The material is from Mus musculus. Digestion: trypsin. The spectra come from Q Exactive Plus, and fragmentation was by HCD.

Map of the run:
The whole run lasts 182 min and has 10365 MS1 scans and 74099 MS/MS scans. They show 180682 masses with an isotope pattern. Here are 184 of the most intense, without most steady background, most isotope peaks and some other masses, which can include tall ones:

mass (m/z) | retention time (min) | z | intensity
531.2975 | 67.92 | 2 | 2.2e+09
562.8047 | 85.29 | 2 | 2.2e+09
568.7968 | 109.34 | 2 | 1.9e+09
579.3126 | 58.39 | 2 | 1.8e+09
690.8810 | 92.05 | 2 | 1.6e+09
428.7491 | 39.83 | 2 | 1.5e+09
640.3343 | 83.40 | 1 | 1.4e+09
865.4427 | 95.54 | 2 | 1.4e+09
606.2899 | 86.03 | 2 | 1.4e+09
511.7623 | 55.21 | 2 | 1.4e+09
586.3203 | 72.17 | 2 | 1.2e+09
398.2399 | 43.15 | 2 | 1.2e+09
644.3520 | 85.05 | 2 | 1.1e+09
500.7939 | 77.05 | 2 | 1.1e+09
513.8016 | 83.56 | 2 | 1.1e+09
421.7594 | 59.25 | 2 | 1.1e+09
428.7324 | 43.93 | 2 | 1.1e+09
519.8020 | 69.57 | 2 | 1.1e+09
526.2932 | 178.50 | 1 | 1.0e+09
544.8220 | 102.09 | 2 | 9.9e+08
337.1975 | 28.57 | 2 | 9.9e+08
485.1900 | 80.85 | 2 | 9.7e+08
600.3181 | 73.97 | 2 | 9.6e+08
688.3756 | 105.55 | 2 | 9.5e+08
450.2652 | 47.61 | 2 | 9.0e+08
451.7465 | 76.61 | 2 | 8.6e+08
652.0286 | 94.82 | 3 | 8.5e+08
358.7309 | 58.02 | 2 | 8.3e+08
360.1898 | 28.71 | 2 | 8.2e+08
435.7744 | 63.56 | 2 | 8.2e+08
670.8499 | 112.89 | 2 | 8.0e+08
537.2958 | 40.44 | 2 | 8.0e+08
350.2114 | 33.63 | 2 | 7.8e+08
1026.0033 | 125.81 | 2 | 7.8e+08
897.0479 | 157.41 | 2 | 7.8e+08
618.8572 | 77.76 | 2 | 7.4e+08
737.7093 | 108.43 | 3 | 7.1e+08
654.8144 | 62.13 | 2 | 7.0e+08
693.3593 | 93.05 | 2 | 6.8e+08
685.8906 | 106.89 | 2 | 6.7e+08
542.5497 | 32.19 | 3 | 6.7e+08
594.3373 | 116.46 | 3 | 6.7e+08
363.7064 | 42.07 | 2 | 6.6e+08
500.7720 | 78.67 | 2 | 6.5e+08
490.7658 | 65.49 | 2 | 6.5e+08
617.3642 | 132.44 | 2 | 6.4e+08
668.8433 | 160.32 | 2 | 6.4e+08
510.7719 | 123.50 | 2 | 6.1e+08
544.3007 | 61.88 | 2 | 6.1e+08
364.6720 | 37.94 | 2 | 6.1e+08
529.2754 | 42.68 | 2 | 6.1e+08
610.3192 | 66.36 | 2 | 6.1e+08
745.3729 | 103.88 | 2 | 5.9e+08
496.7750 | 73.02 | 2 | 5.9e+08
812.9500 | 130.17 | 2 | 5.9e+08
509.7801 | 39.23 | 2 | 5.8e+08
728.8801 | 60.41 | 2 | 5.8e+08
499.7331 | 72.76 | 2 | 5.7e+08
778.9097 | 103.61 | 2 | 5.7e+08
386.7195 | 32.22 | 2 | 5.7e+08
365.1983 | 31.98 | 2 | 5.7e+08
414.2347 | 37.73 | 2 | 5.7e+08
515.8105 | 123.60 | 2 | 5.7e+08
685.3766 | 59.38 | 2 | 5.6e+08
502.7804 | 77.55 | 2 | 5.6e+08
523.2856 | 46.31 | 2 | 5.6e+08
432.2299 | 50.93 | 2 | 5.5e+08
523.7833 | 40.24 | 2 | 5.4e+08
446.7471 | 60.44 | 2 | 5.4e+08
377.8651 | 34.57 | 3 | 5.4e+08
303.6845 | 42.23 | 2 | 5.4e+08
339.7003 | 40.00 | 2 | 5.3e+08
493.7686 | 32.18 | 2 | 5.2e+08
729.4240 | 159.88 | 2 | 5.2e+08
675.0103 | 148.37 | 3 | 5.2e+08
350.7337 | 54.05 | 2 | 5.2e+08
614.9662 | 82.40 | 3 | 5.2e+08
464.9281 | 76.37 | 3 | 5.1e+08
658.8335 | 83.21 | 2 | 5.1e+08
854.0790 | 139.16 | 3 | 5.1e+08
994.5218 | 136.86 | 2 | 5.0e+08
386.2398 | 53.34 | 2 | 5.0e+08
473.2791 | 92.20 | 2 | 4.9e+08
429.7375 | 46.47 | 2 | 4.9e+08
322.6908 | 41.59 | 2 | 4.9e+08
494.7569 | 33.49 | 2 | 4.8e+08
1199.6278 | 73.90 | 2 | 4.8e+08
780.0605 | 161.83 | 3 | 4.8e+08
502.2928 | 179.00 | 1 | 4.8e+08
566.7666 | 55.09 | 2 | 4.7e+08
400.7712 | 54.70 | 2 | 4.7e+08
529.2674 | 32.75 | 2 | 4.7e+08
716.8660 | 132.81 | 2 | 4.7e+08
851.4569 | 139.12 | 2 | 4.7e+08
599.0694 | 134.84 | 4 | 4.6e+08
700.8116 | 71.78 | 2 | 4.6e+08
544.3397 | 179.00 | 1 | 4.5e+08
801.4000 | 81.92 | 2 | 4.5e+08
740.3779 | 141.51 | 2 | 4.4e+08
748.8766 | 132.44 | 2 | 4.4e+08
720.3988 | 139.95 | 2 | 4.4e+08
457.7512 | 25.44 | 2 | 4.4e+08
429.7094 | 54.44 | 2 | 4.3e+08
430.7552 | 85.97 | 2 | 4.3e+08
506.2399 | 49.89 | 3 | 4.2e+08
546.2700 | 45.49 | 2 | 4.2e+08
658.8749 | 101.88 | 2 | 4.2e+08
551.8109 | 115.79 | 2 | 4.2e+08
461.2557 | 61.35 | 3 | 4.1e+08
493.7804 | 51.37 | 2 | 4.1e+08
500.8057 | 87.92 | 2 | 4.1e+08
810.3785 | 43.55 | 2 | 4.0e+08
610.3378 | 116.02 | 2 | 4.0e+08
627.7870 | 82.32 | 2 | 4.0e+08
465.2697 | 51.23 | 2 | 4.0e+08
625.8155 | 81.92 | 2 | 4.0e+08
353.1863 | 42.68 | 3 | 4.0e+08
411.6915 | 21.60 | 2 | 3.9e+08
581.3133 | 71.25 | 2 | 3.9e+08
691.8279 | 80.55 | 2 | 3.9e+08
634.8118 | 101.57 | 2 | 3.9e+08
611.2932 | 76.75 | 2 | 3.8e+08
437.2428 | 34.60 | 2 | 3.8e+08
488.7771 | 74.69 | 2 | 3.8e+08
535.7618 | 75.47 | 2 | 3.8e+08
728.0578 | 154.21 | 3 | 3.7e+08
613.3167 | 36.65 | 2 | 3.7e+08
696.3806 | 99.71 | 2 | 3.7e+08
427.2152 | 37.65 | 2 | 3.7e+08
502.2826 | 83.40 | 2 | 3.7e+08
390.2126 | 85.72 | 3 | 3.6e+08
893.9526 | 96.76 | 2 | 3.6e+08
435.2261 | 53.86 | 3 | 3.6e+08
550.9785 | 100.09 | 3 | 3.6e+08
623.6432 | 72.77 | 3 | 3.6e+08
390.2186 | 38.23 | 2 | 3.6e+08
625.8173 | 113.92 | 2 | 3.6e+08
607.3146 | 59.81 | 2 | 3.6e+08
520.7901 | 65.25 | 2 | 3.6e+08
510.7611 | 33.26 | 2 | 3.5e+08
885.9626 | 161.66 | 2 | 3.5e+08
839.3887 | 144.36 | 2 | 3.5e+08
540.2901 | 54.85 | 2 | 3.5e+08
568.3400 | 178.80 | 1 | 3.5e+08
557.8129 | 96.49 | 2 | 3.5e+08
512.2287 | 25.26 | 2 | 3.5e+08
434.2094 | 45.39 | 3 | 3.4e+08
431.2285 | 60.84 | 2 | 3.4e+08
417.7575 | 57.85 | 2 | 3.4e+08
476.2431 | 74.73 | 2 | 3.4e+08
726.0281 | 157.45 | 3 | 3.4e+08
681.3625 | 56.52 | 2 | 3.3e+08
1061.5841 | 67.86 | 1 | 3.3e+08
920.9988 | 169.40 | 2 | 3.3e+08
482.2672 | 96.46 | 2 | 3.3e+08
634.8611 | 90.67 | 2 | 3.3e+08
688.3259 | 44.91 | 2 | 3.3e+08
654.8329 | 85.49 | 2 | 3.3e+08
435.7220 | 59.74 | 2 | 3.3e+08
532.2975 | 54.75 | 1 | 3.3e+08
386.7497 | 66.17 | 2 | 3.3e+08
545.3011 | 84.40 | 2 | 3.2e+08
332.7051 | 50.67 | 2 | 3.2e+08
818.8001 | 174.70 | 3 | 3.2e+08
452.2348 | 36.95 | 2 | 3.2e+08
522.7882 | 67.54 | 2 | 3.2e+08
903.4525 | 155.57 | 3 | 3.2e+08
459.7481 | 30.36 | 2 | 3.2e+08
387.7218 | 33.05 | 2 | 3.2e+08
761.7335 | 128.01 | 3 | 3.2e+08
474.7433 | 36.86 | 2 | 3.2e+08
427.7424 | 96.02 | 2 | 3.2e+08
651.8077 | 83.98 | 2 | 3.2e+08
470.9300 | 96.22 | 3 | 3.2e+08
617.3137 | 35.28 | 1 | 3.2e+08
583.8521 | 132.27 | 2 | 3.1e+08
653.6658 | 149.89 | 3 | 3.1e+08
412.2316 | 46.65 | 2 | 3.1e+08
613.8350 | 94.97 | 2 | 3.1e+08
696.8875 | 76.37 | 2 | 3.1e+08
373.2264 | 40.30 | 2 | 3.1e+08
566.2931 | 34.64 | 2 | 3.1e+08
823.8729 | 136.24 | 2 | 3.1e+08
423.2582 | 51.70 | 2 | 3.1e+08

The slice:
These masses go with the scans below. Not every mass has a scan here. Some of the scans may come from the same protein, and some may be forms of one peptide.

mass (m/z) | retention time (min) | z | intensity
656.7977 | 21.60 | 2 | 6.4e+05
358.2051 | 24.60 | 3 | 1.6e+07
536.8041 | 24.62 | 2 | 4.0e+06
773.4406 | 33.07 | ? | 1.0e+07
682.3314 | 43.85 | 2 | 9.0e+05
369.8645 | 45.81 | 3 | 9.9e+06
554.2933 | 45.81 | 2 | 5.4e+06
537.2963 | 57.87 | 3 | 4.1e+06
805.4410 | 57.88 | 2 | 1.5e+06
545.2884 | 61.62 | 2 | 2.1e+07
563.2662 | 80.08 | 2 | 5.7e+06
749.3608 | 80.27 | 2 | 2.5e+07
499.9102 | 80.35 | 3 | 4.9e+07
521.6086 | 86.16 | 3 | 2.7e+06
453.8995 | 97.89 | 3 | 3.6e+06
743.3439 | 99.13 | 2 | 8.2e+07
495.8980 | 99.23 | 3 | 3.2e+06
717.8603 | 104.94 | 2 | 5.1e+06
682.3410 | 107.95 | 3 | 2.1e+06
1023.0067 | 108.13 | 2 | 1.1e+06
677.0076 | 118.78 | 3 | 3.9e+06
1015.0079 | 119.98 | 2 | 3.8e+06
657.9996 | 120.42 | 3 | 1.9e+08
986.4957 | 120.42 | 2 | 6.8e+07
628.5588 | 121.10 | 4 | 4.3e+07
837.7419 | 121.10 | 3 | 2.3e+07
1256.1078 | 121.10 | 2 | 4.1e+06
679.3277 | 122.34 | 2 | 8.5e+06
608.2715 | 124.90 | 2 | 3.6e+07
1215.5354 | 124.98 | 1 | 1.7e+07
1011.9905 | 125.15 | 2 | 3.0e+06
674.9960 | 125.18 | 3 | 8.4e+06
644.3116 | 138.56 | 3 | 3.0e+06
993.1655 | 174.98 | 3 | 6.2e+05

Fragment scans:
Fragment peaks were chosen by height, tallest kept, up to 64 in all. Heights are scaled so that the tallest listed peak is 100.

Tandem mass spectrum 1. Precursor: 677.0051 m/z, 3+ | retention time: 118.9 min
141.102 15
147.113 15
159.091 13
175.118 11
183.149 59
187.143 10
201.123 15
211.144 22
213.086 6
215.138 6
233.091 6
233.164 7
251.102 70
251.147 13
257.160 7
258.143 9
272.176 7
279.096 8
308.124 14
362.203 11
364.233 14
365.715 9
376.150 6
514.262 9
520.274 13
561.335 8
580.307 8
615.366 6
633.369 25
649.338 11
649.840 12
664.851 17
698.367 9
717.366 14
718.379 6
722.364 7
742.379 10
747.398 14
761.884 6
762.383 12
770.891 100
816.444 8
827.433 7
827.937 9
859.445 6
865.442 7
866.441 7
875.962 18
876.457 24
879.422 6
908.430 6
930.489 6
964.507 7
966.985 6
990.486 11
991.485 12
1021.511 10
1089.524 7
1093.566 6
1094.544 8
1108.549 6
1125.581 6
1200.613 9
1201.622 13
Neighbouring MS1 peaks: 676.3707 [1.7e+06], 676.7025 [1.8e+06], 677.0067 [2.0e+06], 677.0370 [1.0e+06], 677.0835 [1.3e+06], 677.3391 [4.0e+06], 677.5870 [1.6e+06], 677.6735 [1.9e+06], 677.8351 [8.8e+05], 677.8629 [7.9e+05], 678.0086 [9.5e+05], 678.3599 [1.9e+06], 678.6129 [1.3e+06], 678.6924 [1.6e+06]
Peptide call: DYPLPDVAH[Carbamidomethyl]VTMLSASQK
Confidence: 70%
Annotated peaks: 147.113 y(1), 251.102 a(2), 257.160 y(2)-H2O, 258.143 y(2)-NH3, 279.096 b(2), 362.203 y(3), 376.150 b(3), 520.274 y(5), 664.851 y(12) 2+, 722.364 y(13) 2+, 761.884 y(14)-H2O 2+, 762.383 y(14)-NH3 2+, 770.891 y(14) 2+, 827.433 y(15) 2+, 827.937 y(15) 2+ 13C, 865.442 y(8), 866.441 y(8) 13C, 875.962 y(16) 2+, 876.457 y(16) 2+ 13C, 964.507 y(9)

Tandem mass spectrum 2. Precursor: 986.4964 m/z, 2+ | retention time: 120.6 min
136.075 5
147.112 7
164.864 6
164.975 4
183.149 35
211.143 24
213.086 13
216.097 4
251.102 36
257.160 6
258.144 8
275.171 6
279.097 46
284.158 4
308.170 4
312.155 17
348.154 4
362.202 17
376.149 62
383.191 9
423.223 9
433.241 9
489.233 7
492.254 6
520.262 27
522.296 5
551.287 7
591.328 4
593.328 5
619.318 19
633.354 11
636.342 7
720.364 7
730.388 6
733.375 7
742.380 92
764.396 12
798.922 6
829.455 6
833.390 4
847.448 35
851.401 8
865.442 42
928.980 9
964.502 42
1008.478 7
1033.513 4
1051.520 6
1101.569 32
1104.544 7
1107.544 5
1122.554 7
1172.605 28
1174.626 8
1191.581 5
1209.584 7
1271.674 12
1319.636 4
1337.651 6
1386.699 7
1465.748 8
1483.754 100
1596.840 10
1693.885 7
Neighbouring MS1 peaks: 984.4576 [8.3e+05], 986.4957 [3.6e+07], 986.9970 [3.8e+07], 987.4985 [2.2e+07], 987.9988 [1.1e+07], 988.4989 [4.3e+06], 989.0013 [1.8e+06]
Peptide call: DYPLPDVAHVTMLSASQK
Confidence: 99%
Annotated peaks: 136.075 imm(Y), 147.112 y(1), 183.149 internal PL-CO, 211.143 internal PL, 213.086 internal PD, 216.097 internal SQ, 251.102 a(2), 257.160 y(2)-H2O, 258.144 y(2)-NH3, 275.171 y(2), 279.097 b(2), 308.170 internal VAH, 312.155 internal PDV, 348.154 a(3), 362.202 y(3), 376.149 b(3), 383.191 internal PDVA, 423.223 internal PLPD, 433.241 y(4), 489.233 b(4), 551.287 y(10) 2+, 593.328 internal PLPDVA, 619.318 internal PDVAHV, 633.354 y(6), 636.342 y(12) 2+, 733.375 y(14)-H2O 2+, 742.380 y(14) 2+, 764.396 y(7), 798.922 y(15) 2+, 847.448 y(16) 2+, 865.442 y(8), 928.980 y(17) 2+, 964.502 y(9), 1008.478 b(9), 1101.569 y(10), 1107.544 b(10), 1172.605 y(11), 1271.674 y(12), 1386.699 y(13), 1465.748 y(14)-H2O, 1483.754 y(14), 1596.840 y(15), 1693.885 y(16)

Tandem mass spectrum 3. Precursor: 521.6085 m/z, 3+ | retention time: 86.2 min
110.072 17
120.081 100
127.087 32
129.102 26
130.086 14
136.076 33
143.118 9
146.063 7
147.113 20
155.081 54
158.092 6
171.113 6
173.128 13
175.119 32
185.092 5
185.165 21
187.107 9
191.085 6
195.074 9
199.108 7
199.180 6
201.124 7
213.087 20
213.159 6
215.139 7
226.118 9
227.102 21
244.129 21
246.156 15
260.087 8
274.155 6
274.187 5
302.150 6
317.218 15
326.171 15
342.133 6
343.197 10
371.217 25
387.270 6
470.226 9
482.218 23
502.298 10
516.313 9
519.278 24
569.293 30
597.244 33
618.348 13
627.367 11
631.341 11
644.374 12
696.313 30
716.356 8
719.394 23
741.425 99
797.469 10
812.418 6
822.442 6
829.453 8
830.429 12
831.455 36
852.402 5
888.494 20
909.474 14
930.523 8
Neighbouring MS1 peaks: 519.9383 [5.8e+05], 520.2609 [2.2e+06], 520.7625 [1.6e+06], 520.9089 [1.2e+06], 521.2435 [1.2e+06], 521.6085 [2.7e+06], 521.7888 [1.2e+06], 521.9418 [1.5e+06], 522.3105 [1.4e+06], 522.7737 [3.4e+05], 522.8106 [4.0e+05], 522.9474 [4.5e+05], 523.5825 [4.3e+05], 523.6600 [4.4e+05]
Peptide call: KDPEVFQTVSDGLK
Confidence: 99%
Annotated peaks: 120.081 imm(F), 129.102 y(1)-H2O, 130.086 y(1)-NH3, 147.113 y(1), 226.118 b(2)-H2O, 227.102 b(2)-NH3, 244.129 b(2), 260.087 internal SDG, 317.218 y(3), 326.171 internal PEV, 342.133 internal DPE, 470.226 b(4), 519.278 y(5), 569.293 b(5), 618.348 y(6), 716.356 b(6), 719.394 y(7), 830.429 y(8)-NH3
Probably mixed in: GPFPQELVR, charge 2, m/z 521.79; its peaks: 155.081 b(2), 175.119 y(1), 274.187 y(2), 302.150 b(3), 387.270 y(3), 516.313 y(4), 644.374 y(5), 741.425 y(6), 888.494 y(7)

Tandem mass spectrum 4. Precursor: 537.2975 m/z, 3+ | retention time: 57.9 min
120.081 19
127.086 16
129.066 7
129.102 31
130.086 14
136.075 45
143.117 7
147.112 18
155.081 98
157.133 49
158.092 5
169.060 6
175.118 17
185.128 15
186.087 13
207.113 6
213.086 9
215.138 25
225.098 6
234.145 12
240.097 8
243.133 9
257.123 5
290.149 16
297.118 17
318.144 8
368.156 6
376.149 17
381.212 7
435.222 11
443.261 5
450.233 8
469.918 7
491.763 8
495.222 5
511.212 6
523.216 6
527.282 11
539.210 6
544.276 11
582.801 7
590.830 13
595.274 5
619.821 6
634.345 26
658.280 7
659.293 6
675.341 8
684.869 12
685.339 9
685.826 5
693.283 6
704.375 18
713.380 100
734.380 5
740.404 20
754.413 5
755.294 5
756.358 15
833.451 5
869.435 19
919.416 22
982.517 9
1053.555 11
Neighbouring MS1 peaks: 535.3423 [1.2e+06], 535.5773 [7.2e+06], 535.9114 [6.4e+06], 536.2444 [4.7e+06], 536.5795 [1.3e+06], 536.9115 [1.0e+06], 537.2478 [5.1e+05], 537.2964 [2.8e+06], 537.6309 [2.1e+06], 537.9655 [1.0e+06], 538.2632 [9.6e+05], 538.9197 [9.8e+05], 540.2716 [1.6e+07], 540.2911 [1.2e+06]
Peptide call: ALGTSGNLRPGPSGGLR
Confidence: 90%
Annotated peaks: 157.133 a(2), 158.092 y(1)-NH3, 175.118 y(1), 185.128 b(2), 590.830 y(12) 2+, 634.345 y(13) 2+, 684.869 y(14) 2+, 704.375 y(15)-H2O 2+, 713.380 y(15) 2+, 740.404 y(8)

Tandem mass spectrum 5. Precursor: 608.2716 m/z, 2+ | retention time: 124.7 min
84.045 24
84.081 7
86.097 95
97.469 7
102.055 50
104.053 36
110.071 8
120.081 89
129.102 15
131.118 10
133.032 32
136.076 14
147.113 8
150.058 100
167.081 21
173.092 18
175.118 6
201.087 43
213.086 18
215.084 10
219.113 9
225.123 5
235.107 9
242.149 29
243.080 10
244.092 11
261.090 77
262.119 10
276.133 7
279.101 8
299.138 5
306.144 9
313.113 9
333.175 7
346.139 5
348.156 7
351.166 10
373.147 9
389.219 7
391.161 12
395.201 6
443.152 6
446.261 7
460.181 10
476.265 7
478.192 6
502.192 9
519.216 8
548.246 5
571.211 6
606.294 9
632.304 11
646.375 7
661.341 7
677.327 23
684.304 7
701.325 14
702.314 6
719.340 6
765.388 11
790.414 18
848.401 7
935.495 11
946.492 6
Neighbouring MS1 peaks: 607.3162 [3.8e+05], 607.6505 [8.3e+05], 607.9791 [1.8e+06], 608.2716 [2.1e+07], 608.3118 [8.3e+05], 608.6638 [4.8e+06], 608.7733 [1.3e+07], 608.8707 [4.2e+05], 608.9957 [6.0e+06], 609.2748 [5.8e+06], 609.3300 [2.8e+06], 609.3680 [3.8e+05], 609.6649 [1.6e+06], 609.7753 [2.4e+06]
Peptide call: IQFNESFAEM
Confidence: 99%
Annotated peaks: 84.045 imm(E-H2O), 86.097 imm(L/I), 102.055 imm(E), 104.053 imm(M), 120.081 imm(F), 150.058 y(1), 173.092 internal AE-CO, 201.087 internal AE, 219.113 internal FA, 225.123 b(2)-NH3, 235.107 internal SF, 242.149 b(2), 244.092 internal NE, 261.090 y(2)-H2O, 262.119 internal FN, 276.133 internal QF, 279.101 y(2), 306.144 internal SFA, 348.156 internal FAE, 373.147 internal FNE-H2O, 389.219 b(3), 391.161 internal FNE, 478.192 internal FNES, 519.216 internal QFNE, 632.304 b(5), 701.325 b(6)-H2O, 702.314 b(6)-NH3, 719.340 b(6), 848.401 b(7)-H2O

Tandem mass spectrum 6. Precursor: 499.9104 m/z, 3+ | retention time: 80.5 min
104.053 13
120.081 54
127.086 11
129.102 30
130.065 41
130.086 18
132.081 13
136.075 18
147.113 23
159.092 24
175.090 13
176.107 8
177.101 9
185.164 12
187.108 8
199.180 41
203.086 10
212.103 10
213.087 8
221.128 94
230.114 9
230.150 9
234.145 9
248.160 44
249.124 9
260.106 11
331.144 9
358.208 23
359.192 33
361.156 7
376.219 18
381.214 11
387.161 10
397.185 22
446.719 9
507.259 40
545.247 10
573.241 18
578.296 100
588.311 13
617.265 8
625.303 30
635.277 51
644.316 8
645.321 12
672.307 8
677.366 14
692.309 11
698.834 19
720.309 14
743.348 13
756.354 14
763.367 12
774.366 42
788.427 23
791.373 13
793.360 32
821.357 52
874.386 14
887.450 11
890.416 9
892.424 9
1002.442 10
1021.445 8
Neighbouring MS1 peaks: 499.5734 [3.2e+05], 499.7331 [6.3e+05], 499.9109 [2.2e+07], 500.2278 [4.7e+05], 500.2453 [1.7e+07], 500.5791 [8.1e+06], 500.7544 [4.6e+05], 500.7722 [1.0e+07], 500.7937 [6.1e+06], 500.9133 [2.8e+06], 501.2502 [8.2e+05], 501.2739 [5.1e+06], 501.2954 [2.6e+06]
Peptide call: TFDRDWVAMQTK
Confidence: 99%
Annotated peaks: 104.053 imm(M), 120.081 imm(F), 129.102 y(1)-H2O, 130.086 y(1)-NH3, 147.113 y(1), 159.092 imm(W), 175.090 internal AM-CO, 203.086 internal AM, 212.103 internal QT-H2O, 221.128 a(2), 230.114 internal QT, 230.150 y(2)-H2O, 248.160 y(2), 249.124 b(2), 260.106 internal MQ, 331.144 internal AMQ, 358.208 y(3)-H2O, 359.192 y(3)-NH3, 361.156 internal MQT, 376.219 y(3), 387.161 internal DRD, 507.259 y(4), 573.241 internal DRDW, 578.296 y(5), 617.265 b(5)-H2O, 625.303 y(10) 2+, 635.277 b(5), 677.366 y(6), 698.834 y(11) 2+, 793.360 a(6), 821.357 b(6)

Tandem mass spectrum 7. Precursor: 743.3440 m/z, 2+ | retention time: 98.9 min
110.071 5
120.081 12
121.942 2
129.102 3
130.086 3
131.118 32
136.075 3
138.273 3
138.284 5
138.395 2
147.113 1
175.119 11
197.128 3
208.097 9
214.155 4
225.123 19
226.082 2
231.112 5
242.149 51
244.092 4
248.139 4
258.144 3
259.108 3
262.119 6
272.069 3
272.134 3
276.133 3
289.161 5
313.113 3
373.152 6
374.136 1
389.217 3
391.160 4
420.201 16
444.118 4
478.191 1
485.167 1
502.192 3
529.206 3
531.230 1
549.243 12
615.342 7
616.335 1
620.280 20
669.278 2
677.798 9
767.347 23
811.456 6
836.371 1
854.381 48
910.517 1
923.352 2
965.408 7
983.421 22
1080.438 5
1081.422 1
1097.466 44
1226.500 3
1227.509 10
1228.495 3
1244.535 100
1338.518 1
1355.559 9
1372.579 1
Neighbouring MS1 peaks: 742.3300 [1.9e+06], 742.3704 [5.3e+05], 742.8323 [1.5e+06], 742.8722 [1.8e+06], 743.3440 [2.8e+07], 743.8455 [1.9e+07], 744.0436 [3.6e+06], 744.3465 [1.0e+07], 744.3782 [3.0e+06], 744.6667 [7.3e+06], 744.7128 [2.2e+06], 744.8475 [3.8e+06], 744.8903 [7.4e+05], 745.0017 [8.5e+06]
Compared with scan 5, this peptide measures about 270.14 Da heavier. Recurring here: scan 5's b(2) and b(3). Moved by the same mass: scan 5's y(1) to 420.201 (y(3) here), y(2) to 549.243 (y(4) here).
Peptide call: IQFNESFAEMNR
Confidence: 99%
Annotated peaks: 120.081 imm(F), 175.119 y(1), 214.155 a(2), 225.123 b(2)-NH3, 226.082 internal NE-H2O, 242.149 b(2), 244.092 internal NE, 248.139 internal QF-CO, 262.119 internal FN, 272.134 y(2)-NH3, 276.133 internal QF, 289.161 y(2), 373.152 internal FNE-H2O, 389.217 b(3), 391.160 internal FNE, 420.201 y(3), 478.191 internal FNES, 531.230 y(4)-H2O, 549.243 y(4), 620.280 y(5), 677.798 y(11)-H2O 2+, 767.347 y(6), 836.371 y(7)-H2O, 854.381 y(7), 965.408 y(8)-H2O, 983.421 y(8), 1080.438 y(9)-NH3, 1097.466 y(9), 1227.509 y(10)-NH3, 1244.535 y(10), 1355.559 y(11)-NH3, 1372.579 y(11)

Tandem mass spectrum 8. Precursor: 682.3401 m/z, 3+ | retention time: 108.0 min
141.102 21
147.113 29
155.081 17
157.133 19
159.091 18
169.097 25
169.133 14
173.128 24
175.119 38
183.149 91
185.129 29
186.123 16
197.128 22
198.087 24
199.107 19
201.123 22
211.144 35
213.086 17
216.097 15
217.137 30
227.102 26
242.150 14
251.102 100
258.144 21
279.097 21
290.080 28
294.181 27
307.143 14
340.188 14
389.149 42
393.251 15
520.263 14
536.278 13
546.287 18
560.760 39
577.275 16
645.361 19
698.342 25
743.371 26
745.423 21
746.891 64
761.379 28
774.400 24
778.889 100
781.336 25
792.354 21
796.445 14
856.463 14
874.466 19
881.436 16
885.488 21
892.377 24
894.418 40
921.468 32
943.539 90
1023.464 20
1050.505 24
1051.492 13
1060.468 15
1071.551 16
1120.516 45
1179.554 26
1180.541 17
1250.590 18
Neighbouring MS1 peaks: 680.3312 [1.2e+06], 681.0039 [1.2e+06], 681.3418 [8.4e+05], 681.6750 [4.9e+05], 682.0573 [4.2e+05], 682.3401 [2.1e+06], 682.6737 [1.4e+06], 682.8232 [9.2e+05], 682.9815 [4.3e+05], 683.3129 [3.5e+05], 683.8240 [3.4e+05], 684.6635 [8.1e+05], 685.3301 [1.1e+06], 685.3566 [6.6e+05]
Peptide call: DYPLPDVAH[Carbamidomethyl]VTM[Oxidation]LSASQK
Confidence: 35%
Annotated peaks: 147.113 y(1), 251.102 a(2), 258.144 y(2)-NH3, 279.097 b(2), 746.891 y(14)-CH4SO 2+, 778.889 y(14) 2+, 881.436 y(8)

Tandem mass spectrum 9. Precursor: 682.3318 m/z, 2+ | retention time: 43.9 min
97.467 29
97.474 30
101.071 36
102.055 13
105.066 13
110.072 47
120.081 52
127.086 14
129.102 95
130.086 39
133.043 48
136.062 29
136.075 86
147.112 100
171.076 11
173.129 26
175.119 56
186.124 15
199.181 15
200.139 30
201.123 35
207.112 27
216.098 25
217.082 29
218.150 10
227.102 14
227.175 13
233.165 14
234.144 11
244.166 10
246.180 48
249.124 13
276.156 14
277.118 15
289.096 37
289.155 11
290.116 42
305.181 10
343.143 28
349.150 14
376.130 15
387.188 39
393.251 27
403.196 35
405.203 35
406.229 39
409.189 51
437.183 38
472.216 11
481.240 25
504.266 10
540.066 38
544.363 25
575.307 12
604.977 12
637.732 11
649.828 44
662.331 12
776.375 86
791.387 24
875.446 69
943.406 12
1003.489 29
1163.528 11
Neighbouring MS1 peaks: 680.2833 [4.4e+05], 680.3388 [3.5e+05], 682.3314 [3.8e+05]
Peptide call: ISC[Carbamidomethyl]QVNSAVEEK
Confidence: 99%
Annotated peaks: 101.071 imm(Q), 102.055 imm(E), 129.102 y(1)-H2O, 130.086 y(1)-NH3, 133.043 imm(C(cam)), 147.112 y(1), 173.129 a(2), 201.123 b(2), 276.156 y(2), 343.143 b(3)-H2O, 376.130 internal SC[Carbamidomethyl]Q, 387.188 y(3)-H2O, 405.203 y(3), 504.266 y(4), 575.307 y(5), 662.331 y(6), 776.375 y(7), 875.446 y(8), 1003.489 y(9), 1163.528 y(10)

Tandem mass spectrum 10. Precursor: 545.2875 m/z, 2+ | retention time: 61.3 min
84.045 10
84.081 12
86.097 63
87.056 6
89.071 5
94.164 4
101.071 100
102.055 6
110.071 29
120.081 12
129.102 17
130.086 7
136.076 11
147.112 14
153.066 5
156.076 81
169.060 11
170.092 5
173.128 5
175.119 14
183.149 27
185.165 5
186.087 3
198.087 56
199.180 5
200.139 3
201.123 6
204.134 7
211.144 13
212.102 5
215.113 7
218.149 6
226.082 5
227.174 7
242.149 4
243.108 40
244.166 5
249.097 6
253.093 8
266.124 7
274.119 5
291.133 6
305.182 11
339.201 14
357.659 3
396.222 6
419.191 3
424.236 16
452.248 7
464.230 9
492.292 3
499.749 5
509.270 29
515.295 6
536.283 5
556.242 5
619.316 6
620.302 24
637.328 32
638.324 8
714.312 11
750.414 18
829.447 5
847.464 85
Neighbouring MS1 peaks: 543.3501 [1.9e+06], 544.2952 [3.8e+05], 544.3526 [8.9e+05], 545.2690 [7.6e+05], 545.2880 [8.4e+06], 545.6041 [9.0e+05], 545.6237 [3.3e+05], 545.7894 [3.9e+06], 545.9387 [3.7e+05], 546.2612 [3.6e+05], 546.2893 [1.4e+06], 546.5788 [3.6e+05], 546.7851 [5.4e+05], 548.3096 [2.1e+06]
Peptide call: [Carbamidomethyl]-ANPIQGFSAK
Confidence: 60%
Annotated peaks: 84.045 imm(Q-NH3), 84.081 imm(K-NH3), 86.097 imm(L/I), 87.056 imm(N), 101.071 a(1), 120.081 imm(F), 129.102 y(1)-H2O, 130.086 y(1)-NH3, 147.112 y(1), 183.149 internal PI-CO, 186.087 internal QG, 200.139 y(2)-H2O, 201.123 y(2)-NH3, 211.144 internal PI, 212.102 internal NP, 215.113 a(2), 218.149 y(2), 226.082 b(2)-NH3, 242.149 internal IQ, 243.108 b(2), 305.182 y(3), 339.201 internal PIQ, 396.222 internal PIQG, 424.236 y(8) 2+, 452.248 y(4), 509.270 y(5), 536.283 precursor-H2O 2+, 619.316 y(6)-H2O, 620.302 y(6)-NH3, 637.328 y(6), 638.324 b(6), 750.414 y(7), 829.447 y(8)-H2O, 847.464 y(8)

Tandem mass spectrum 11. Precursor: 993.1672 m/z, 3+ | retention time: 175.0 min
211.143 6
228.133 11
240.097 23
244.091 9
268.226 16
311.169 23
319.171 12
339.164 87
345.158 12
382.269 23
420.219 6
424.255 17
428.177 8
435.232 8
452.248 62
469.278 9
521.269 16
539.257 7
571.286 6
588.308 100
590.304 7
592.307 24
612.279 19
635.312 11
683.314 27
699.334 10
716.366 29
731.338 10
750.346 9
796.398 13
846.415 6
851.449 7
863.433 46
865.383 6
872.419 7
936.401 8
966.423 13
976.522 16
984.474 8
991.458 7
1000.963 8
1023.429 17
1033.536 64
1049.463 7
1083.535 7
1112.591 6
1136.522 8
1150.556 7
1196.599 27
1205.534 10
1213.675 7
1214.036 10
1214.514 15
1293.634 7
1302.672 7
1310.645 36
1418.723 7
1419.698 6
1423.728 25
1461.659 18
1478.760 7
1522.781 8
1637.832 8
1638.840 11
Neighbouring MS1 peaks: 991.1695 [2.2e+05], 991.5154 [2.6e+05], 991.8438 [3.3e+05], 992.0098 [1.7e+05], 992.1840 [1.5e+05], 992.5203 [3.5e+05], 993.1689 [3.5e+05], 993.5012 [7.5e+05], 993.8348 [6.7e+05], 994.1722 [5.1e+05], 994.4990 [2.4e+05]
Peptide call: [Gln->pyro-Glu]-QQVLC[Carbamidomethyl]ALSESLQDVLNYGLFQPATSGR
Confidence: 99%
Annotated peaks: 228.133 internal QV, 240.097 b(2), 244.091 internal QD, 311.169 a(3), 319.171 y(3), 339.164 b(3), 345.158 internal LC[Carbamidomethyl]A, 420.219 y(4), 424.255 a(4), 452.248 b(4), 571.286 y(6)-NH3, 588.308 y(6), 612.279 b(5), 683.314 b(6), 699.334 y(7)-NH3, 716.366 y(7), 796.398 b(7), 863.433 y(8), 976.522 y(9), 1033.536 y(10), 1196.599 y(11), 1310.645 y(12), 1423.728 y(13), 1522.781 y(14), 1637.832 y(15), 1638.840 y(15) 13C

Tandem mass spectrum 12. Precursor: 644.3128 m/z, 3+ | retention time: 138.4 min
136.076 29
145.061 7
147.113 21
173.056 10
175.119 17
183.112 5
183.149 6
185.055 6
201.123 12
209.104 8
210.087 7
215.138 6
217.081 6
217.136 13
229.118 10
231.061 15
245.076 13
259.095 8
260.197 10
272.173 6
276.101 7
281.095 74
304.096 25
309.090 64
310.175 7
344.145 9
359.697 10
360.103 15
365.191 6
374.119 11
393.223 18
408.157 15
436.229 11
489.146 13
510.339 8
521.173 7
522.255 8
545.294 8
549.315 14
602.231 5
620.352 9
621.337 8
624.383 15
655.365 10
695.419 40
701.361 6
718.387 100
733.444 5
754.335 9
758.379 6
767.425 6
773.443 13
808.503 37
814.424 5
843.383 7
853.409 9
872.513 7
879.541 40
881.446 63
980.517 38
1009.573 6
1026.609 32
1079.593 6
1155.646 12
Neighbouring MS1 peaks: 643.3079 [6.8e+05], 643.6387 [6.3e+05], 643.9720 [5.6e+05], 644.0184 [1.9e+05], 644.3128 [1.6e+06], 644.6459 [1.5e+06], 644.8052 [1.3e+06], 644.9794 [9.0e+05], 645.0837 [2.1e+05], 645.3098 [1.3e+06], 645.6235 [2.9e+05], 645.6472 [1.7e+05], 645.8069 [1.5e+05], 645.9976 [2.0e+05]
Peptide call: DGMLDDEEFALANHLIK
Confidence: 99%
Annotated peaks: 145.061 a(2), 147.113 y(1), 173.056 b(2), 260.197 y(2), 276.101 a(3), 304.096 b(3), 344.145 internal LDD, 360.103 internal DDE, 365.191 internal NHL, 374.119 internal DEE, 436.229 internal LANH, 489.146 internal DDEE, 510.339 y(4), 624.383 y(5), 695.419 y(6), 808.503 y(7), 814.424 y(14) 2+, 879.541 y(8), 1009.573 y(9)-NH3, 1026.609 y(9), 1155.646 y(10)

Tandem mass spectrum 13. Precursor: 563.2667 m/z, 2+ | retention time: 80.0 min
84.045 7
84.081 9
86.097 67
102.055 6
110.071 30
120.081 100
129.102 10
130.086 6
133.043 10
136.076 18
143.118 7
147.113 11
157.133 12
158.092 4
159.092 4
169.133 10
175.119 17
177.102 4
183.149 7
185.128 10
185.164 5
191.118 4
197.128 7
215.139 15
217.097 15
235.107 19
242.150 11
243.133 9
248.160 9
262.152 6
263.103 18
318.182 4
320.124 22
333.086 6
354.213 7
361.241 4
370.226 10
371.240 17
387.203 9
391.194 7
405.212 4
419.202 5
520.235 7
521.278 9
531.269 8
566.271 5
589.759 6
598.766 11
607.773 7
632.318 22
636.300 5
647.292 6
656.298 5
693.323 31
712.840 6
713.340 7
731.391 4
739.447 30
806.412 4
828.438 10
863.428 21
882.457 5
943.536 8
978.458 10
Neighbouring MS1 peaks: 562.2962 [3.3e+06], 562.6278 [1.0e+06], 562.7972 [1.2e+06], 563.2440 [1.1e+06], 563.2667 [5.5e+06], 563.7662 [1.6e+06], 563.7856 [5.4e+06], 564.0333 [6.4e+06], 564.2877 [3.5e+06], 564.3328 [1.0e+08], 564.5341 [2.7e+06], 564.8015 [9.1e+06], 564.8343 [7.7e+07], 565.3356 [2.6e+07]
Peptide call: FDGESKEWK
Confidence: 40%
Annotated peaks: 84.045 imm(E-H2O), 84.081 imm(K-NH3), 102.055 imm(E), 120.081 imm(F), 129.102 y(1)-H2O, 130.086 y(1)-NH3, 147.113 y(1), 159.092 imm(W), 235.107 a(2), 263.103 b(2), 320.124 b(3), 806.412 y(6), 863.428 y(7), 978.458 y(8)

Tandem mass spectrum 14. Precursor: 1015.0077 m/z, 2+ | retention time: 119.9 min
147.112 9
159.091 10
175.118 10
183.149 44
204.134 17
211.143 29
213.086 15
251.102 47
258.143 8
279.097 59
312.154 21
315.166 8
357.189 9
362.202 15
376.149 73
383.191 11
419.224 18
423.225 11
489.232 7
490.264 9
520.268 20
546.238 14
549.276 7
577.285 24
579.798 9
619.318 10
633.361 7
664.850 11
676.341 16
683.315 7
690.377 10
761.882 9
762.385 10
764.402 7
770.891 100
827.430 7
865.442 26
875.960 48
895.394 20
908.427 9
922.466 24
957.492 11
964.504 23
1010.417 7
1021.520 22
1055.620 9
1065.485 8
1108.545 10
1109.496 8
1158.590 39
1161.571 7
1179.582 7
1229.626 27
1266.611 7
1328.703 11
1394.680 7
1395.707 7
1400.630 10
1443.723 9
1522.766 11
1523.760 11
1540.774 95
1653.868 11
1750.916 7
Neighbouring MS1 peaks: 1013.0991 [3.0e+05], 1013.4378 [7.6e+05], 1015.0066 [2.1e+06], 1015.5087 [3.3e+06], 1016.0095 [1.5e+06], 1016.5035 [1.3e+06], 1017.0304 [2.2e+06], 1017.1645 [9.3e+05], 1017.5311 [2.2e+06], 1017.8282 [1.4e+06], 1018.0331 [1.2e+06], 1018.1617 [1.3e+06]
Relative to scan 2, this peptide measures about 57.02 Da heavier. Recurring here: that scan's b(3), b(4), y(1), y(3), y(6), y(7), y(8) and y(9). Shifted by that mass, divided by the ion's charge: scan 2's y(10) to 1158.590, y(10) 2+ to 579.798, y(11) to 1229.626, y(12) to 1328.703, y(12) 2+ to 664.850.
Peptide call: DYPLPDVAH[Carbamidomethyl]VTMLSASQK
Confidence: 70%
Annotated peaks: 147.112 y(1), 183.149 internal PL-CO, 211.143 internal PL, 213.086 internal PD, 251.102 a(2), 258.143 y(2)-NH3, 279.097 b(2), 312.154 internal PDV, 362.202 y(3), 376.149 b(3), 383.191 internal PDVA, 423.225 internal PLPD, 489.232 b(4), 520.268 y(5), 579.798 y(10) 2+, 633.361 y(6), 664.850 y(12) 2+, 676.341 internal PDVAH[Carbamidomethyl]V, 761.882 y(14)-H2O 2+, 762.385 y(14)-NH3 2+, 764.402 y(7), 770.891 y(14) 2+, 827.430 y(15) 2+, 865.442 y(8), 875.960 y(16) 2+, 957.492 y(17) 2+, 964.504 y(9), 1158.590 y(10), 1229.626 y(11), 1328.703 y(12), 1443.723 y(13), 1522.766 y(14)-H2O, 1523.760 y(14)-NH3, 1540.774 y(14), 1653.868 y(15), 1750.916 y(16)

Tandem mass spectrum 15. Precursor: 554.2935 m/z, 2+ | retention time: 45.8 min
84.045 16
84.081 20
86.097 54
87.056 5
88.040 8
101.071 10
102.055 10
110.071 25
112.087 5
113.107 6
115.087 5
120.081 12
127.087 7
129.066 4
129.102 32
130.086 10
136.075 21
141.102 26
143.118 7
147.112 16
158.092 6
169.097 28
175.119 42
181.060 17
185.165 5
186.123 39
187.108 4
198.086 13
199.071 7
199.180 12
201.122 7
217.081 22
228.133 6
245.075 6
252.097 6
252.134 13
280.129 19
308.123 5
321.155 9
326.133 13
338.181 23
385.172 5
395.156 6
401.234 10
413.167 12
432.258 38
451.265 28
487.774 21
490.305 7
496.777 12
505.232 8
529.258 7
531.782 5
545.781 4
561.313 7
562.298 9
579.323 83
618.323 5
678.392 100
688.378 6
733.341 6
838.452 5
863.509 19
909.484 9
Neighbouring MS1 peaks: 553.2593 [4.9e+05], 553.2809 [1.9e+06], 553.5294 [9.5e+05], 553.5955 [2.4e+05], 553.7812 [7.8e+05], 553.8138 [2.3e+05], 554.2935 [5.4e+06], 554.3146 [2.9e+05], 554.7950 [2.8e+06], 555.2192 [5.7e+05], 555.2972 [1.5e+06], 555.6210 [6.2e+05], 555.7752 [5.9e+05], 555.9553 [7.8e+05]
Peptide call: DEK[Carbamidomethyl]VQLYR
Confidence: 90%
Annotated peaks: 84.045 imm(E-H2O), 86.097 imm(L/I), 88.040 a(1), 101.071 imm(Q), 102.055 imm(E), 112.087 imm(R-NH3), 136.075 imm(Y), 158.092 y(1)-NH3, 175.119 y(1), 217.081 a(2), 228.133 internal VQ, 245.075 b(2), 321.155 y(2)-NH3, 338.181 y(2), 413.167 b(3)-NH3, 432.258 y(6) 2+, 451.265 y(3), 487.774 y(7)-H2O 2+, 496.777 y(7) 2+, 529.258 b(4), 545.781 precursor-NH3 2+, 561.313 y(4)-H2O, 562.298 y(4)-NH3, 579.323 y(4), 678.392 y(5), 863.509 y(6)

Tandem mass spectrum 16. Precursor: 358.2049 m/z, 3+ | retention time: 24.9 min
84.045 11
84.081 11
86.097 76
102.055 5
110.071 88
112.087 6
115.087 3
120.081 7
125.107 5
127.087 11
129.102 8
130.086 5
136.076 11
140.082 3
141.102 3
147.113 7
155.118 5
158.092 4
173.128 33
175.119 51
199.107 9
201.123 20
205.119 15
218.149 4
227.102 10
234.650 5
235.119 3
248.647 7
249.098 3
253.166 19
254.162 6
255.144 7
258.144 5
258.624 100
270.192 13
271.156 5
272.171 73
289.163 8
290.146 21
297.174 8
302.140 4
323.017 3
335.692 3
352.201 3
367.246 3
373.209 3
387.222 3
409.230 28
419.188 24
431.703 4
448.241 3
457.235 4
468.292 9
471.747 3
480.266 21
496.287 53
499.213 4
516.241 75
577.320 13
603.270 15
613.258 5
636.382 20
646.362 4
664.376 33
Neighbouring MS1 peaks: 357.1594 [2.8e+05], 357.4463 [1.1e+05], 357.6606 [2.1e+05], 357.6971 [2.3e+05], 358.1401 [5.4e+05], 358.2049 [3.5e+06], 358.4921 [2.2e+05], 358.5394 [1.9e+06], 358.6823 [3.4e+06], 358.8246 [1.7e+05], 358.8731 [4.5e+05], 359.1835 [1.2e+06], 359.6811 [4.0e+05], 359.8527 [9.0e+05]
Peptide call: IRPEPAHPR
Confidence: 99%
Annotated peaks: 84.045 imm(E-H2O), 86.097 imm(L/I), 102.055 imm(E), 110.071 imm(H), 112.087 imm(R-NH3), 127.087 b(2)-NH3 2+, 158.092 y(1)-NH3, 175.119 y(1), 199.107 internal PE-CO, 205.119 y(3) 2+, 227.102 internal PE, 235.119 internal HP, 248.647 b(4) 2+, 253.166 b(2)-NH3, 254.162 y(2)-H2O, 255.144 y(2)-NH3, 270.192 b(2), 272.171 y(2), 289.163 y(5) 2+, 297.174 b(5) 2+, 352.201 precursor-H2O 3+, 367.246 b(3), 409.230 y(3), 468.292 a(4), 471.747 y(8)-NH3 2+, 480.266 y(4), 496.287 b(4), 577.320 y(5), 636.382 a(6), 646.362 b(6)-H2O, 664.376 b(6)

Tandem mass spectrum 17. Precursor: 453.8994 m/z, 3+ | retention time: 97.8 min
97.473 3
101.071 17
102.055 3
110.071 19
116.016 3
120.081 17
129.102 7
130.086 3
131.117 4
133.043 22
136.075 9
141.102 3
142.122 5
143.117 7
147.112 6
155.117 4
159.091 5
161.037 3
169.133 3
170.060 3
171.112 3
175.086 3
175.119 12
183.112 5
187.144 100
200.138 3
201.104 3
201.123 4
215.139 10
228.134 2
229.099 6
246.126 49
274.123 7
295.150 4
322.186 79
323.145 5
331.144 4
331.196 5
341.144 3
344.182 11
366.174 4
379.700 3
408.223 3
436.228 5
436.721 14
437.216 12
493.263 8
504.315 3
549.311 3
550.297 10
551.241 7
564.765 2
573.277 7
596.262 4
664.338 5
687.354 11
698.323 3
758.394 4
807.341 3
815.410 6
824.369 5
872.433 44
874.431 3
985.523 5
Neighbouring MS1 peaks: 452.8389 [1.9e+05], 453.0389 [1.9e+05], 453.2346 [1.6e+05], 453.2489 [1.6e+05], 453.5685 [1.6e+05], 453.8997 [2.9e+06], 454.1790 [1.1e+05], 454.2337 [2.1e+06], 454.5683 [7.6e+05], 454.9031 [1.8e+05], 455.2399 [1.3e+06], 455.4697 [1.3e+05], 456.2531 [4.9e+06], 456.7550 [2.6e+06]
Peptide call: TLC[Carbamidomethyl]LGGAHIDFR
Confidence: 99%
Annotated peaks: 110.071 imm(H), 120.081 imm(F), 133.043 imm(C(cam)), 143.117 internal LG-CO, 171.112 internal LG, 175.119 y(1), 187.144 a(2), 215.139 b(2), 228.134 internal LGG, 246.126 internal LC[Carbamidomethyl]-CO, 274.123 internal LC[Carbamidomethyl], 322.186 y(2), 323.145 internal GGAH, 331.144 internal C[Carbamidomethyl]LG, 344.182 y(5) 2+, 366.174 internal HID, 379.700 y(6) 2+, 436.721 y(8) 2+, 437.216 y(3), 493.263 y(9) 2+, 550.297 y(4), 564.765 y(10)-NH3 2+, 573.277 y(10) 2+, 687.354 y(5), 758.394 y(6), 815.410 y(7), 872.433 y(8), 985.523 y(9)

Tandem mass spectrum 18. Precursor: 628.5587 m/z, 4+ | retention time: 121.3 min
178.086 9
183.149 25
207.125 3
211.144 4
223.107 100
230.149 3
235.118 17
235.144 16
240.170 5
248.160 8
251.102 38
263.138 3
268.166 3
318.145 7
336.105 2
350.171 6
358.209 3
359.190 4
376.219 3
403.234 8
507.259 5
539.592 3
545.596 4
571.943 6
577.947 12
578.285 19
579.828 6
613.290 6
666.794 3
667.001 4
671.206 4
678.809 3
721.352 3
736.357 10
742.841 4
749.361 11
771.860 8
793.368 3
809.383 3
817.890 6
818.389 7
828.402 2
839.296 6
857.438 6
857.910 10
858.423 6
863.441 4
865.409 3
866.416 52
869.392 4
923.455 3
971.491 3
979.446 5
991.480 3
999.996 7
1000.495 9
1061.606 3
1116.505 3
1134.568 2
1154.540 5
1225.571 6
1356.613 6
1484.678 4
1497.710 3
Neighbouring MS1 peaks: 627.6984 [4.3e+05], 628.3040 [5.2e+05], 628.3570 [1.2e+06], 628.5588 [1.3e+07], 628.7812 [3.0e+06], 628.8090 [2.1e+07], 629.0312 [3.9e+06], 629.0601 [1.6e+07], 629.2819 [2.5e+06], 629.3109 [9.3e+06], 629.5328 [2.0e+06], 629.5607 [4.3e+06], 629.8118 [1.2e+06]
Against scan 6, this peptide measures about 1013.50 Da heavier. Shared peaks include scan 6's y(2), y(3) and y(4).
Peptide call: SYVYGPIPHTFDRDWVAMQTK
Confidence: 99%
Annotated peaks: 183.149 internal PI-CO, 207.125 internal PH-CO, 211.144 internal PI, 223.107 a(2), 230.149 y(2)-H2O, 235.118 internal PH, 235.144 internal YV-CO, 248.160 y(2), 251.102 b(2), 263.138 internal YV, 268.166 internal GPI, 318.145 internal YGP, 350.171 b(3), 358.209 y(3)-H2O, 359.190 y(3)-NH3, 376.219 y(3), 507.259 y(4), 545.596 y(13) 3+, 577.947 y(14) 3+, 578.285 y(14) 3+ 13C, 667.001 y(17) 3+, 721.352 y(18) 3+, 749.361 y(12) 2+, 809.383 y(13)-NH3 2+, 817.890 y(13) 2+, 818.389 y(13) 2+ 13C, 857.910 y(14)-NH3 2+, 863.441 y(7), 866.416 y(14) 2+, 971.491 y(16) 2+, 991.480 y(17)-NH3 2+, 999.996 y(17) 2+, 1000.495 y(17) 2+ 13C, 1134.568 y(9), 1497.710 y(12)

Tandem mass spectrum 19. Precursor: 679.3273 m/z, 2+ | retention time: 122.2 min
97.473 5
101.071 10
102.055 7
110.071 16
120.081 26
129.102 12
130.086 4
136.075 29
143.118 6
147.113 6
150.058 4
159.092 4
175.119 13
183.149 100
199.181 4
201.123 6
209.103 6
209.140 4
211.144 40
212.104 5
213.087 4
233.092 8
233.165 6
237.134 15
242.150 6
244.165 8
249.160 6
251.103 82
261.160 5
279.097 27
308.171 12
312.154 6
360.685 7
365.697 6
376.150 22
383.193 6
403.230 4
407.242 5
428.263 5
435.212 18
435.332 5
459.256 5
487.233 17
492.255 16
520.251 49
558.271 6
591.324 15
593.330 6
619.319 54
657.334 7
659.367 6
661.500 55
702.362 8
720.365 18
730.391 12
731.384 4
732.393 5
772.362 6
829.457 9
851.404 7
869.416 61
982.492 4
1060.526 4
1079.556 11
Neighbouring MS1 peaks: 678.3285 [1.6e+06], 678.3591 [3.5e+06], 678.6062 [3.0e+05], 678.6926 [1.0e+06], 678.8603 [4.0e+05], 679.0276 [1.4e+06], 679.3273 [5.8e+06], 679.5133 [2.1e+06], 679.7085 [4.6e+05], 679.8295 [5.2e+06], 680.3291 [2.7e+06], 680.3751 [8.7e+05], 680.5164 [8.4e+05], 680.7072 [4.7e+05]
Compared with scan 2, this peptide measures about 614.34 Da lighter. Recurring here: that scan's b(2) and b(3). Shifted by that mass: scan 2's y(7) to 150.058 (y(1) here), y(8) to 251.103 (y(2) here), y(10) to 487.233 (y(4) here), y(11) to 558.271 (y(5) here), y(12) to 657.334 (y(6) here).
Peptide call: DYPLPDVAHVTM
Confidence: 99%
Annotated peaks: 110.071 imm(H), 136.075 imm(Y), 150.058 y(1), 233.092 y(2)-H2O, 251.103 y(2), 279.097 b(2), 308.171 internal VAH, 312.154 internal PDV, 376.150 b(3), 383.193 internal PDVA, 407.242 internal VAHV, 435.212 y(8) 2+, 487.233 y(4), 520.251 internal PDVAH, 558.271 y(5), 593.330 internal PLPDVA, 619.319 internal PDVAHV, 657.334 y(6), 772.362 y(7), 851.404 y(8)-H2O, 869.416 y(8), 982.492 y(9), 1079.556 y(10)

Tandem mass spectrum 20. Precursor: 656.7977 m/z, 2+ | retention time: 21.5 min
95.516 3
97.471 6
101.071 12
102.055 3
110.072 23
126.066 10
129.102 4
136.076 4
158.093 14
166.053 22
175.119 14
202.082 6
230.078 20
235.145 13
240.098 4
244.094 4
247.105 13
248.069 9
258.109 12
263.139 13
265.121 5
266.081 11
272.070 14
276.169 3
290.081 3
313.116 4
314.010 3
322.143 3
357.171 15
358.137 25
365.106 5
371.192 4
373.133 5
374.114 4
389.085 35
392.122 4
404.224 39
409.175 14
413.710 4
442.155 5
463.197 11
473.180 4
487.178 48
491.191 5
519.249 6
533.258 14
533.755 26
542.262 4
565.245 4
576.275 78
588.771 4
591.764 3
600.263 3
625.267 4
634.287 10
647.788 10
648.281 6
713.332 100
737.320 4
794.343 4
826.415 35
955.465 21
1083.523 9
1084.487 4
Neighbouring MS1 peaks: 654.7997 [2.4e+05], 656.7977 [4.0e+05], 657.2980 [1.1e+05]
Peptide call: [Carbamidomethyl]-GDQELHGDQTR
Confidence: 75%
Annotated peaks: 101.071 imm(Q), 102.055 imm(E), 110.072 imm(H), 158.093 y(1)-NH3, 175.119 y(1), 202.082 a(2), 230.078 b(2), 240.098 internal QE-H2O, 244.094 internal DQ, 258.109 internal QE, 276.169 y(2), 357.171 y(6) 2+, 358.137 b(3), 371.192 internal QEL, 373.133 internal DQE, 404.224 y(3), 413.710 y(7) 2+, 487.178 b(4), 519.249 y(4), 533.258 y(9)-H2O 2+, 533.755 y(9)-NH3 2+, 542.262 y(9) 2+, 576.275 y(5), 600.263 b(5), 647.788 precursor-H2O 2+, 648.281 precursor-NH3 2+, 713.332 y(6), 737.320 b(6), 794.343 b(7), 826.415 y(7), 955.465 y(8), 1083.523 y(9)

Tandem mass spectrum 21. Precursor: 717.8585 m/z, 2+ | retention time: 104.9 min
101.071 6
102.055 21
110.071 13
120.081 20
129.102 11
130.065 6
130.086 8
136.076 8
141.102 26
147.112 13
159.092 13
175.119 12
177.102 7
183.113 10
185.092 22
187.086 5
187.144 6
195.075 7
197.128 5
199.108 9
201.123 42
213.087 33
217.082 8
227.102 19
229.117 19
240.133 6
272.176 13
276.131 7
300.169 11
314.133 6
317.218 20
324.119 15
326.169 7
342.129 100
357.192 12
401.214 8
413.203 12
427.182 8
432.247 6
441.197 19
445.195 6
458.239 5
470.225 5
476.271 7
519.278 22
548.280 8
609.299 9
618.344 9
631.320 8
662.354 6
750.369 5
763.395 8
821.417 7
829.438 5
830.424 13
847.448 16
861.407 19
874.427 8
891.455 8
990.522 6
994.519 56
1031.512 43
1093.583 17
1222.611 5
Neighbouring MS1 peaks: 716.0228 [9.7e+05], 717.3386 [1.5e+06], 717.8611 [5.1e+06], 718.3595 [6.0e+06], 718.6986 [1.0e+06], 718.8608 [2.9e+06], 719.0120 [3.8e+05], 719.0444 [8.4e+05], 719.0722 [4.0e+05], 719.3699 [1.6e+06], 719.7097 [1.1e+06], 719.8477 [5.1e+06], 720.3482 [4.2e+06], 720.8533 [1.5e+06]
Compared with scan 3, this peptide measures about 128.10 Da lighter. Shared peaks include that scan's y(1), y(3), y(5) and y(6). Shifted by that mass: that scan's b(4) to 342.129 (b(3) here), b(5) to 441.197 (b(4) here).
Peptide call: DPEVFQTVSDGLK
Confidence: 99%
Annotated peaks: 101.071 imm(Q), 102.055 imm(E), 120.081 imm(F), 129.102 y(1)-H2O, 130.086 y(1)-NH3, 147.112 y(1), 183.113 internal TV-H2O, 185.092 a(2), 195.075 b(2)-H2O, 199.108 internal PE-CO, 201.123 internal TV, 213.087 b(2), 227.102 internal PE, 229.117 internal EV, 276.131 internal FQ, 314.133 a(3), 317.218 y(3), 324.119 b(3)-H2O, 326.169 internal PEV, 342.129 b(3), 413.203 a(4), 432.247 y(4), 441.197 b(4), 519.278 y(5), 618.344 y(6), 829.438 y(8)-H2O, 830.424 y(8)-NH3, 847.448 y(8), 994.519 y(9), 1093.583 y(10)

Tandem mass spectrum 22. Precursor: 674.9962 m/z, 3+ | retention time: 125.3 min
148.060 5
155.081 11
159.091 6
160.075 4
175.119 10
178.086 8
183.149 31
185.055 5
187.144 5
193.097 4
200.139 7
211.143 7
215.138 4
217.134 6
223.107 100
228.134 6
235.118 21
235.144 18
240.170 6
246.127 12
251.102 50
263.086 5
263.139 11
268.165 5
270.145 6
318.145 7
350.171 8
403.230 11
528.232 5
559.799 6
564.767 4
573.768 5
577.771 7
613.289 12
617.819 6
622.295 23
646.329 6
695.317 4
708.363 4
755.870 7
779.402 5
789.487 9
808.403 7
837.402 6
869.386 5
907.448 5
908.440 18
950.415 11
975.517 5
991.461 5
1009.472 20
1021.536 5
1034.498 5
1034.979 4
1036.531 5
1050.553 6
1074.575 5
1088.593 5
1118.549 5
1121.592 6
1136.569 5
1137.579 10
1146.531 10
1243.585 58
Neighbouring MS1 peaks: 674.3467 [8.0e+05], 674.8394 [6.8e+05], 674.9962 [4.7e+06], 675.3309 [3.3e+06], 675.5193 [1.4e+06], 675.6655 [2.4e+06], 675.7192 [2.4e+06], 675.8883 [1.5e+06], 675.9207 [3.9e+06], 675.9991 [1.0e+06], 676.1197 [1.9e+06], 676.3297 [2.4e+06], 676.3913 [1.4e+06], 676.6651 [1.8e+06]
Relative to scan 18, the neutral mass is about 488.24 Da lighter. Recurring here: that scan's b(2) and b(3). Shifted by that mass, divided by the ion's charge: scan 18's y(9) to 646.329 (y(5) here), y(12) to 1009.472 (y(8) here), y(13) 2+ to 573.768 (y(9) 2+ here), y(14) 2+ to 622.295 (y(10) 2+ here), y(17) 2+ to 755.870 (y(13) 2+ here).
Peptide call: SYVYGPIPHTFDRDWVA
Confidence: 99%
Annotated peaks: 155.081 internal GP, 159.091 imm(W), 183.149 internal PI-CO, 211.143 internal PI, 223.107 a(2), 235.118 internal PH, 235.144 internal YV-CO, 251.102 b(2), 263.139 internal YV, 268.165 internal GPI, 318.145 internal YGP, 350.171 b(3), 564.767 y(9)-H2O 2+, 573.768 y(9) 2+, 613.289 y(10)-H2O 2+, 622.295 y(10) 2+, 646.329 y(5), 755.870 y(13) 2+, 837.402 y(14) 2+, 991.461 y(8)-H2O, 1009.472 y(8), 1146.531 y(9), 1243.585 y(10)

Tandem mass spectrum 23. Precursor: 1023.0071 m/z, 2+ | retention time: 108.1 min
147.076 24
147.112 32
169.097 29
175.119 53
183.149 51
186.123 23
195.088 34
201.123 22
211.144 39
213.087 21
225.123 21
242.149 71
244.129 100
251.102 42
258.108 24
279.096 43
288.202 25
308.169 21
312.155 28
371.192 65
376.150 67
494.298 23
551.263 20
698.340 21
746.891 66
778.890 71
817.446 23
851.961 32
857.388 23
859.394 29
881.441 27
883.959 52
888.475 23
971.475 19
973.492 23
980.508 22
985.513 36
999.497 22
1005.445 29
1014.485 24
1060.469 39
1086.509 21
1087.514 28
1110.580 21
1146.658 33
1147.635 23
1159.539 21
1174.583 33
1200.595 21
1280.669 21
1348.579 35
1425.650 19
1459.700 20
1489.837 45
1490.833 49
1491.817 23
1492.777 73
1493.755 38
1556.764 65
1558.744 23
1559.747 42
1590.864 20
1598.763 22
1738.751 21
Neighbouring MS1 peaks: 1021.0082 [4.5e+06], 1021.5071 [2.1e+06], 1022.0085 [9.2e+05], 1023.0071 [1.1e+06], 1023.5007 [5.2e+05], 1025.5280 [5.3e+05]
Peptide call: DYPLPDVAH[Carbamidomethyl]VTM[Oxidation]LSASQK
Confidence: 40%
Annotated peaks: 147.112 y(1), 251.102 a(2), 279.096 b(2), 312.155 internal PDV, 376.150 b(3), 746.891 y(14)-CH4SO 2+, 778.890 y(14) 2+, 851.961 y(16)-CH4SO 2+, 881.441 y(8), 883.959 y(16) 2+, 980.508 y(9), 1014.485 precursor-NH3 2+, 1174.583 y(10), 1459.700 y(13), 1492.777 y(14)-CH4SO, 1556.764 y(14)

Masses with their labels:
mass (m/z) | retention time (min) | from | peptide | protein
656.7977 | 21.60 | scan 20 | [Carbamidomethyl]-GDQELHGDQTR (uncertain) | Cadm3, if the peptide is right
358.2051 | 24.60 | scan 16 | IRPEPAHPR | Cadm3
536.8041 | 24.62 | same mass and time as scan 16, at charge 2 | IRPEPAHPR | Cadm3
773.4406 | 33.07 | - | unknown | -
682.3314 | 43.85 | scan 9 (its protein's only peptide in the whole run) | ISC[Carbamidomethyl]QVNSAVEEK | Anln (rests on one peptide)
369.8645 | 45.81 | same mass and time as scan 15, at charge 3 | DEK[Carbamidomethyl]VQLYR | Cox4i1
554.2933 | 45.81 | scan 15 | DEK[Carbamidomethyl]VQLYR | Cox4i1
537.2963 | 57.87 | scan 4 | ALGTSGNLRPGPSGGLR | Shank1
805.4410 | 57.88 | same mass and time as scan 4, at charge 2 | ALGTSGNLRPGPSGGLR | Shank1
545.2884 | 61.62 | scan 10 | [Carbamidomethyl]-ANPIQGFSAK (uncertain) | Cox4i1, if the peptide is right
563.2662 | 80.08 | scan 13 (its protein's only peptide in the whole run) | FDGESKEWK (only a guess) | Ranbp2, if the peptide is right (rests on one peptide)
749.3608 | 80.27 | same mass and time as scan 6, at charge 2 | TFDRDWVAMQTK | Cox4i1
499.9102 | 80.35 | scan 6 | TFDRDWVAMQTK | Cox4i1
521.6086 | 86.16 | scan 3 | KDPEVFQTVSDGLK | Ehd3
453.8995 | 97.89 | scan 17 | TLC[Carbamidomethyl]LGGAHIDFR | Shank1
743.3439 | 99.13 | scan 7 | IQFNESFAEMNR | Cox4i1
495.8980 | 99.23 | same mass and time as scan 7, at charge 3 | IQFNESFAEMNR | Cox4i1
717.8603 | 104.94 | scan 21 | DPEVFQTVSDGLK | Ehd3
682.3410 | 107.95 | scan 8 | DYPLPDVAH[Carbamidomethyl]VTM[Oxidation]LSASQK (only a guess) | Cox4i1, if the peptide is right
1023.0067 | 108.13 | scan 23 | DYPLPDVAH[Carbamidomethyl]VTM[Oxidation]LSASQK (only a guess) | Cox4i1, if the peptide is right
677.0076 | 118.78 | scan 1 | DYPLPDVAH[Carbamidomethyl]VTMLSASQK (uncertain) | Cox4i1, if the peptide is right
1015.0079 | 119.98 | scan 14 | DYPLPDVAH[Carbamidomethyl]VTMLSASQK (uncertain) | Cox4i1, if the peptide is right
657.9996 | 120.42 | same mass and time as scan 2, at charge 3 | DYPLPDVAHVTMLSASQK | Cox4i1
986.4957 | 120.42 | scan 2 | DYPLPDVAHVTMLSASQK | Cox4i1
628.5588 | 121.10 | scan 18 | SYVYGPIPHTFDRDWVAMQTK | Cox4i1
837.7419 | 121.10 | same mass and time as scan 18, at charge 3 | SYVYGPIPHTFDRDWVAMQTK | Cox4i1
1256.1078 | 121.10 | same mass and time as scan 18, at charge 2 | SYVYGPIPHTFDRDWVAMQTK | Cox4i1
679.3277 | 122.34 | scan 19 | DYPLPDVAHVTM | Cox4i1
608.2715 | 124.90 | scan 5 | IQFNESFAEM | Cox4i1
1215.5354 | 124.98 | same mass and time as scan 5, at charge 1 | IQFNESFAEM | Cox4i1
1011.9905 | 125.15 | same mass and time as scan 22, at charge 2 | SYVYGPIPHTFDRDWVA | Cox4i1
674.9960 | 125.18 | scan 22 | SYVYGPIPHTFDRDWVA | Cox4i1
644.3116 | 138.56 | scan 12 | DGMLDDEEFALANHLIK | Ehd3
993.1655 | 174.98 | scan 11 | [Gln->pyro-Glu]-QQVLC[Carbamidomethyl]ALSESLQDVLNYGLFQPATSGR | Shank1

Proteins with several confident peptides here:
- Scans 2, 5, 6, 7, 15, 18, 19 and 22: 8 peptides of Cytochrome c oxidase subunit 4 isoform 1, mitochondrial (Cox4i1, P19783). These scans cover residues 43-60, 76-95 and 123-143 of its 169 residues. Scans 1, 8, 10, 14 and 23 may belong here too.
- Scans 3, 12 and 21: 3 peptides of EH domain-containing protein 3 (Ehd3, Q9QXY6). These scans cover residues 13-26 and 493-509 of its 535 residues.
- Scans 4, 11 and 17: 3 peptides of SH3 and multiple ankyrin repeat domains protein 1 (Shank1, D3YZU1). These scans cover residues 101-127, 232-243 and 1767-1783 of its 2167 residues.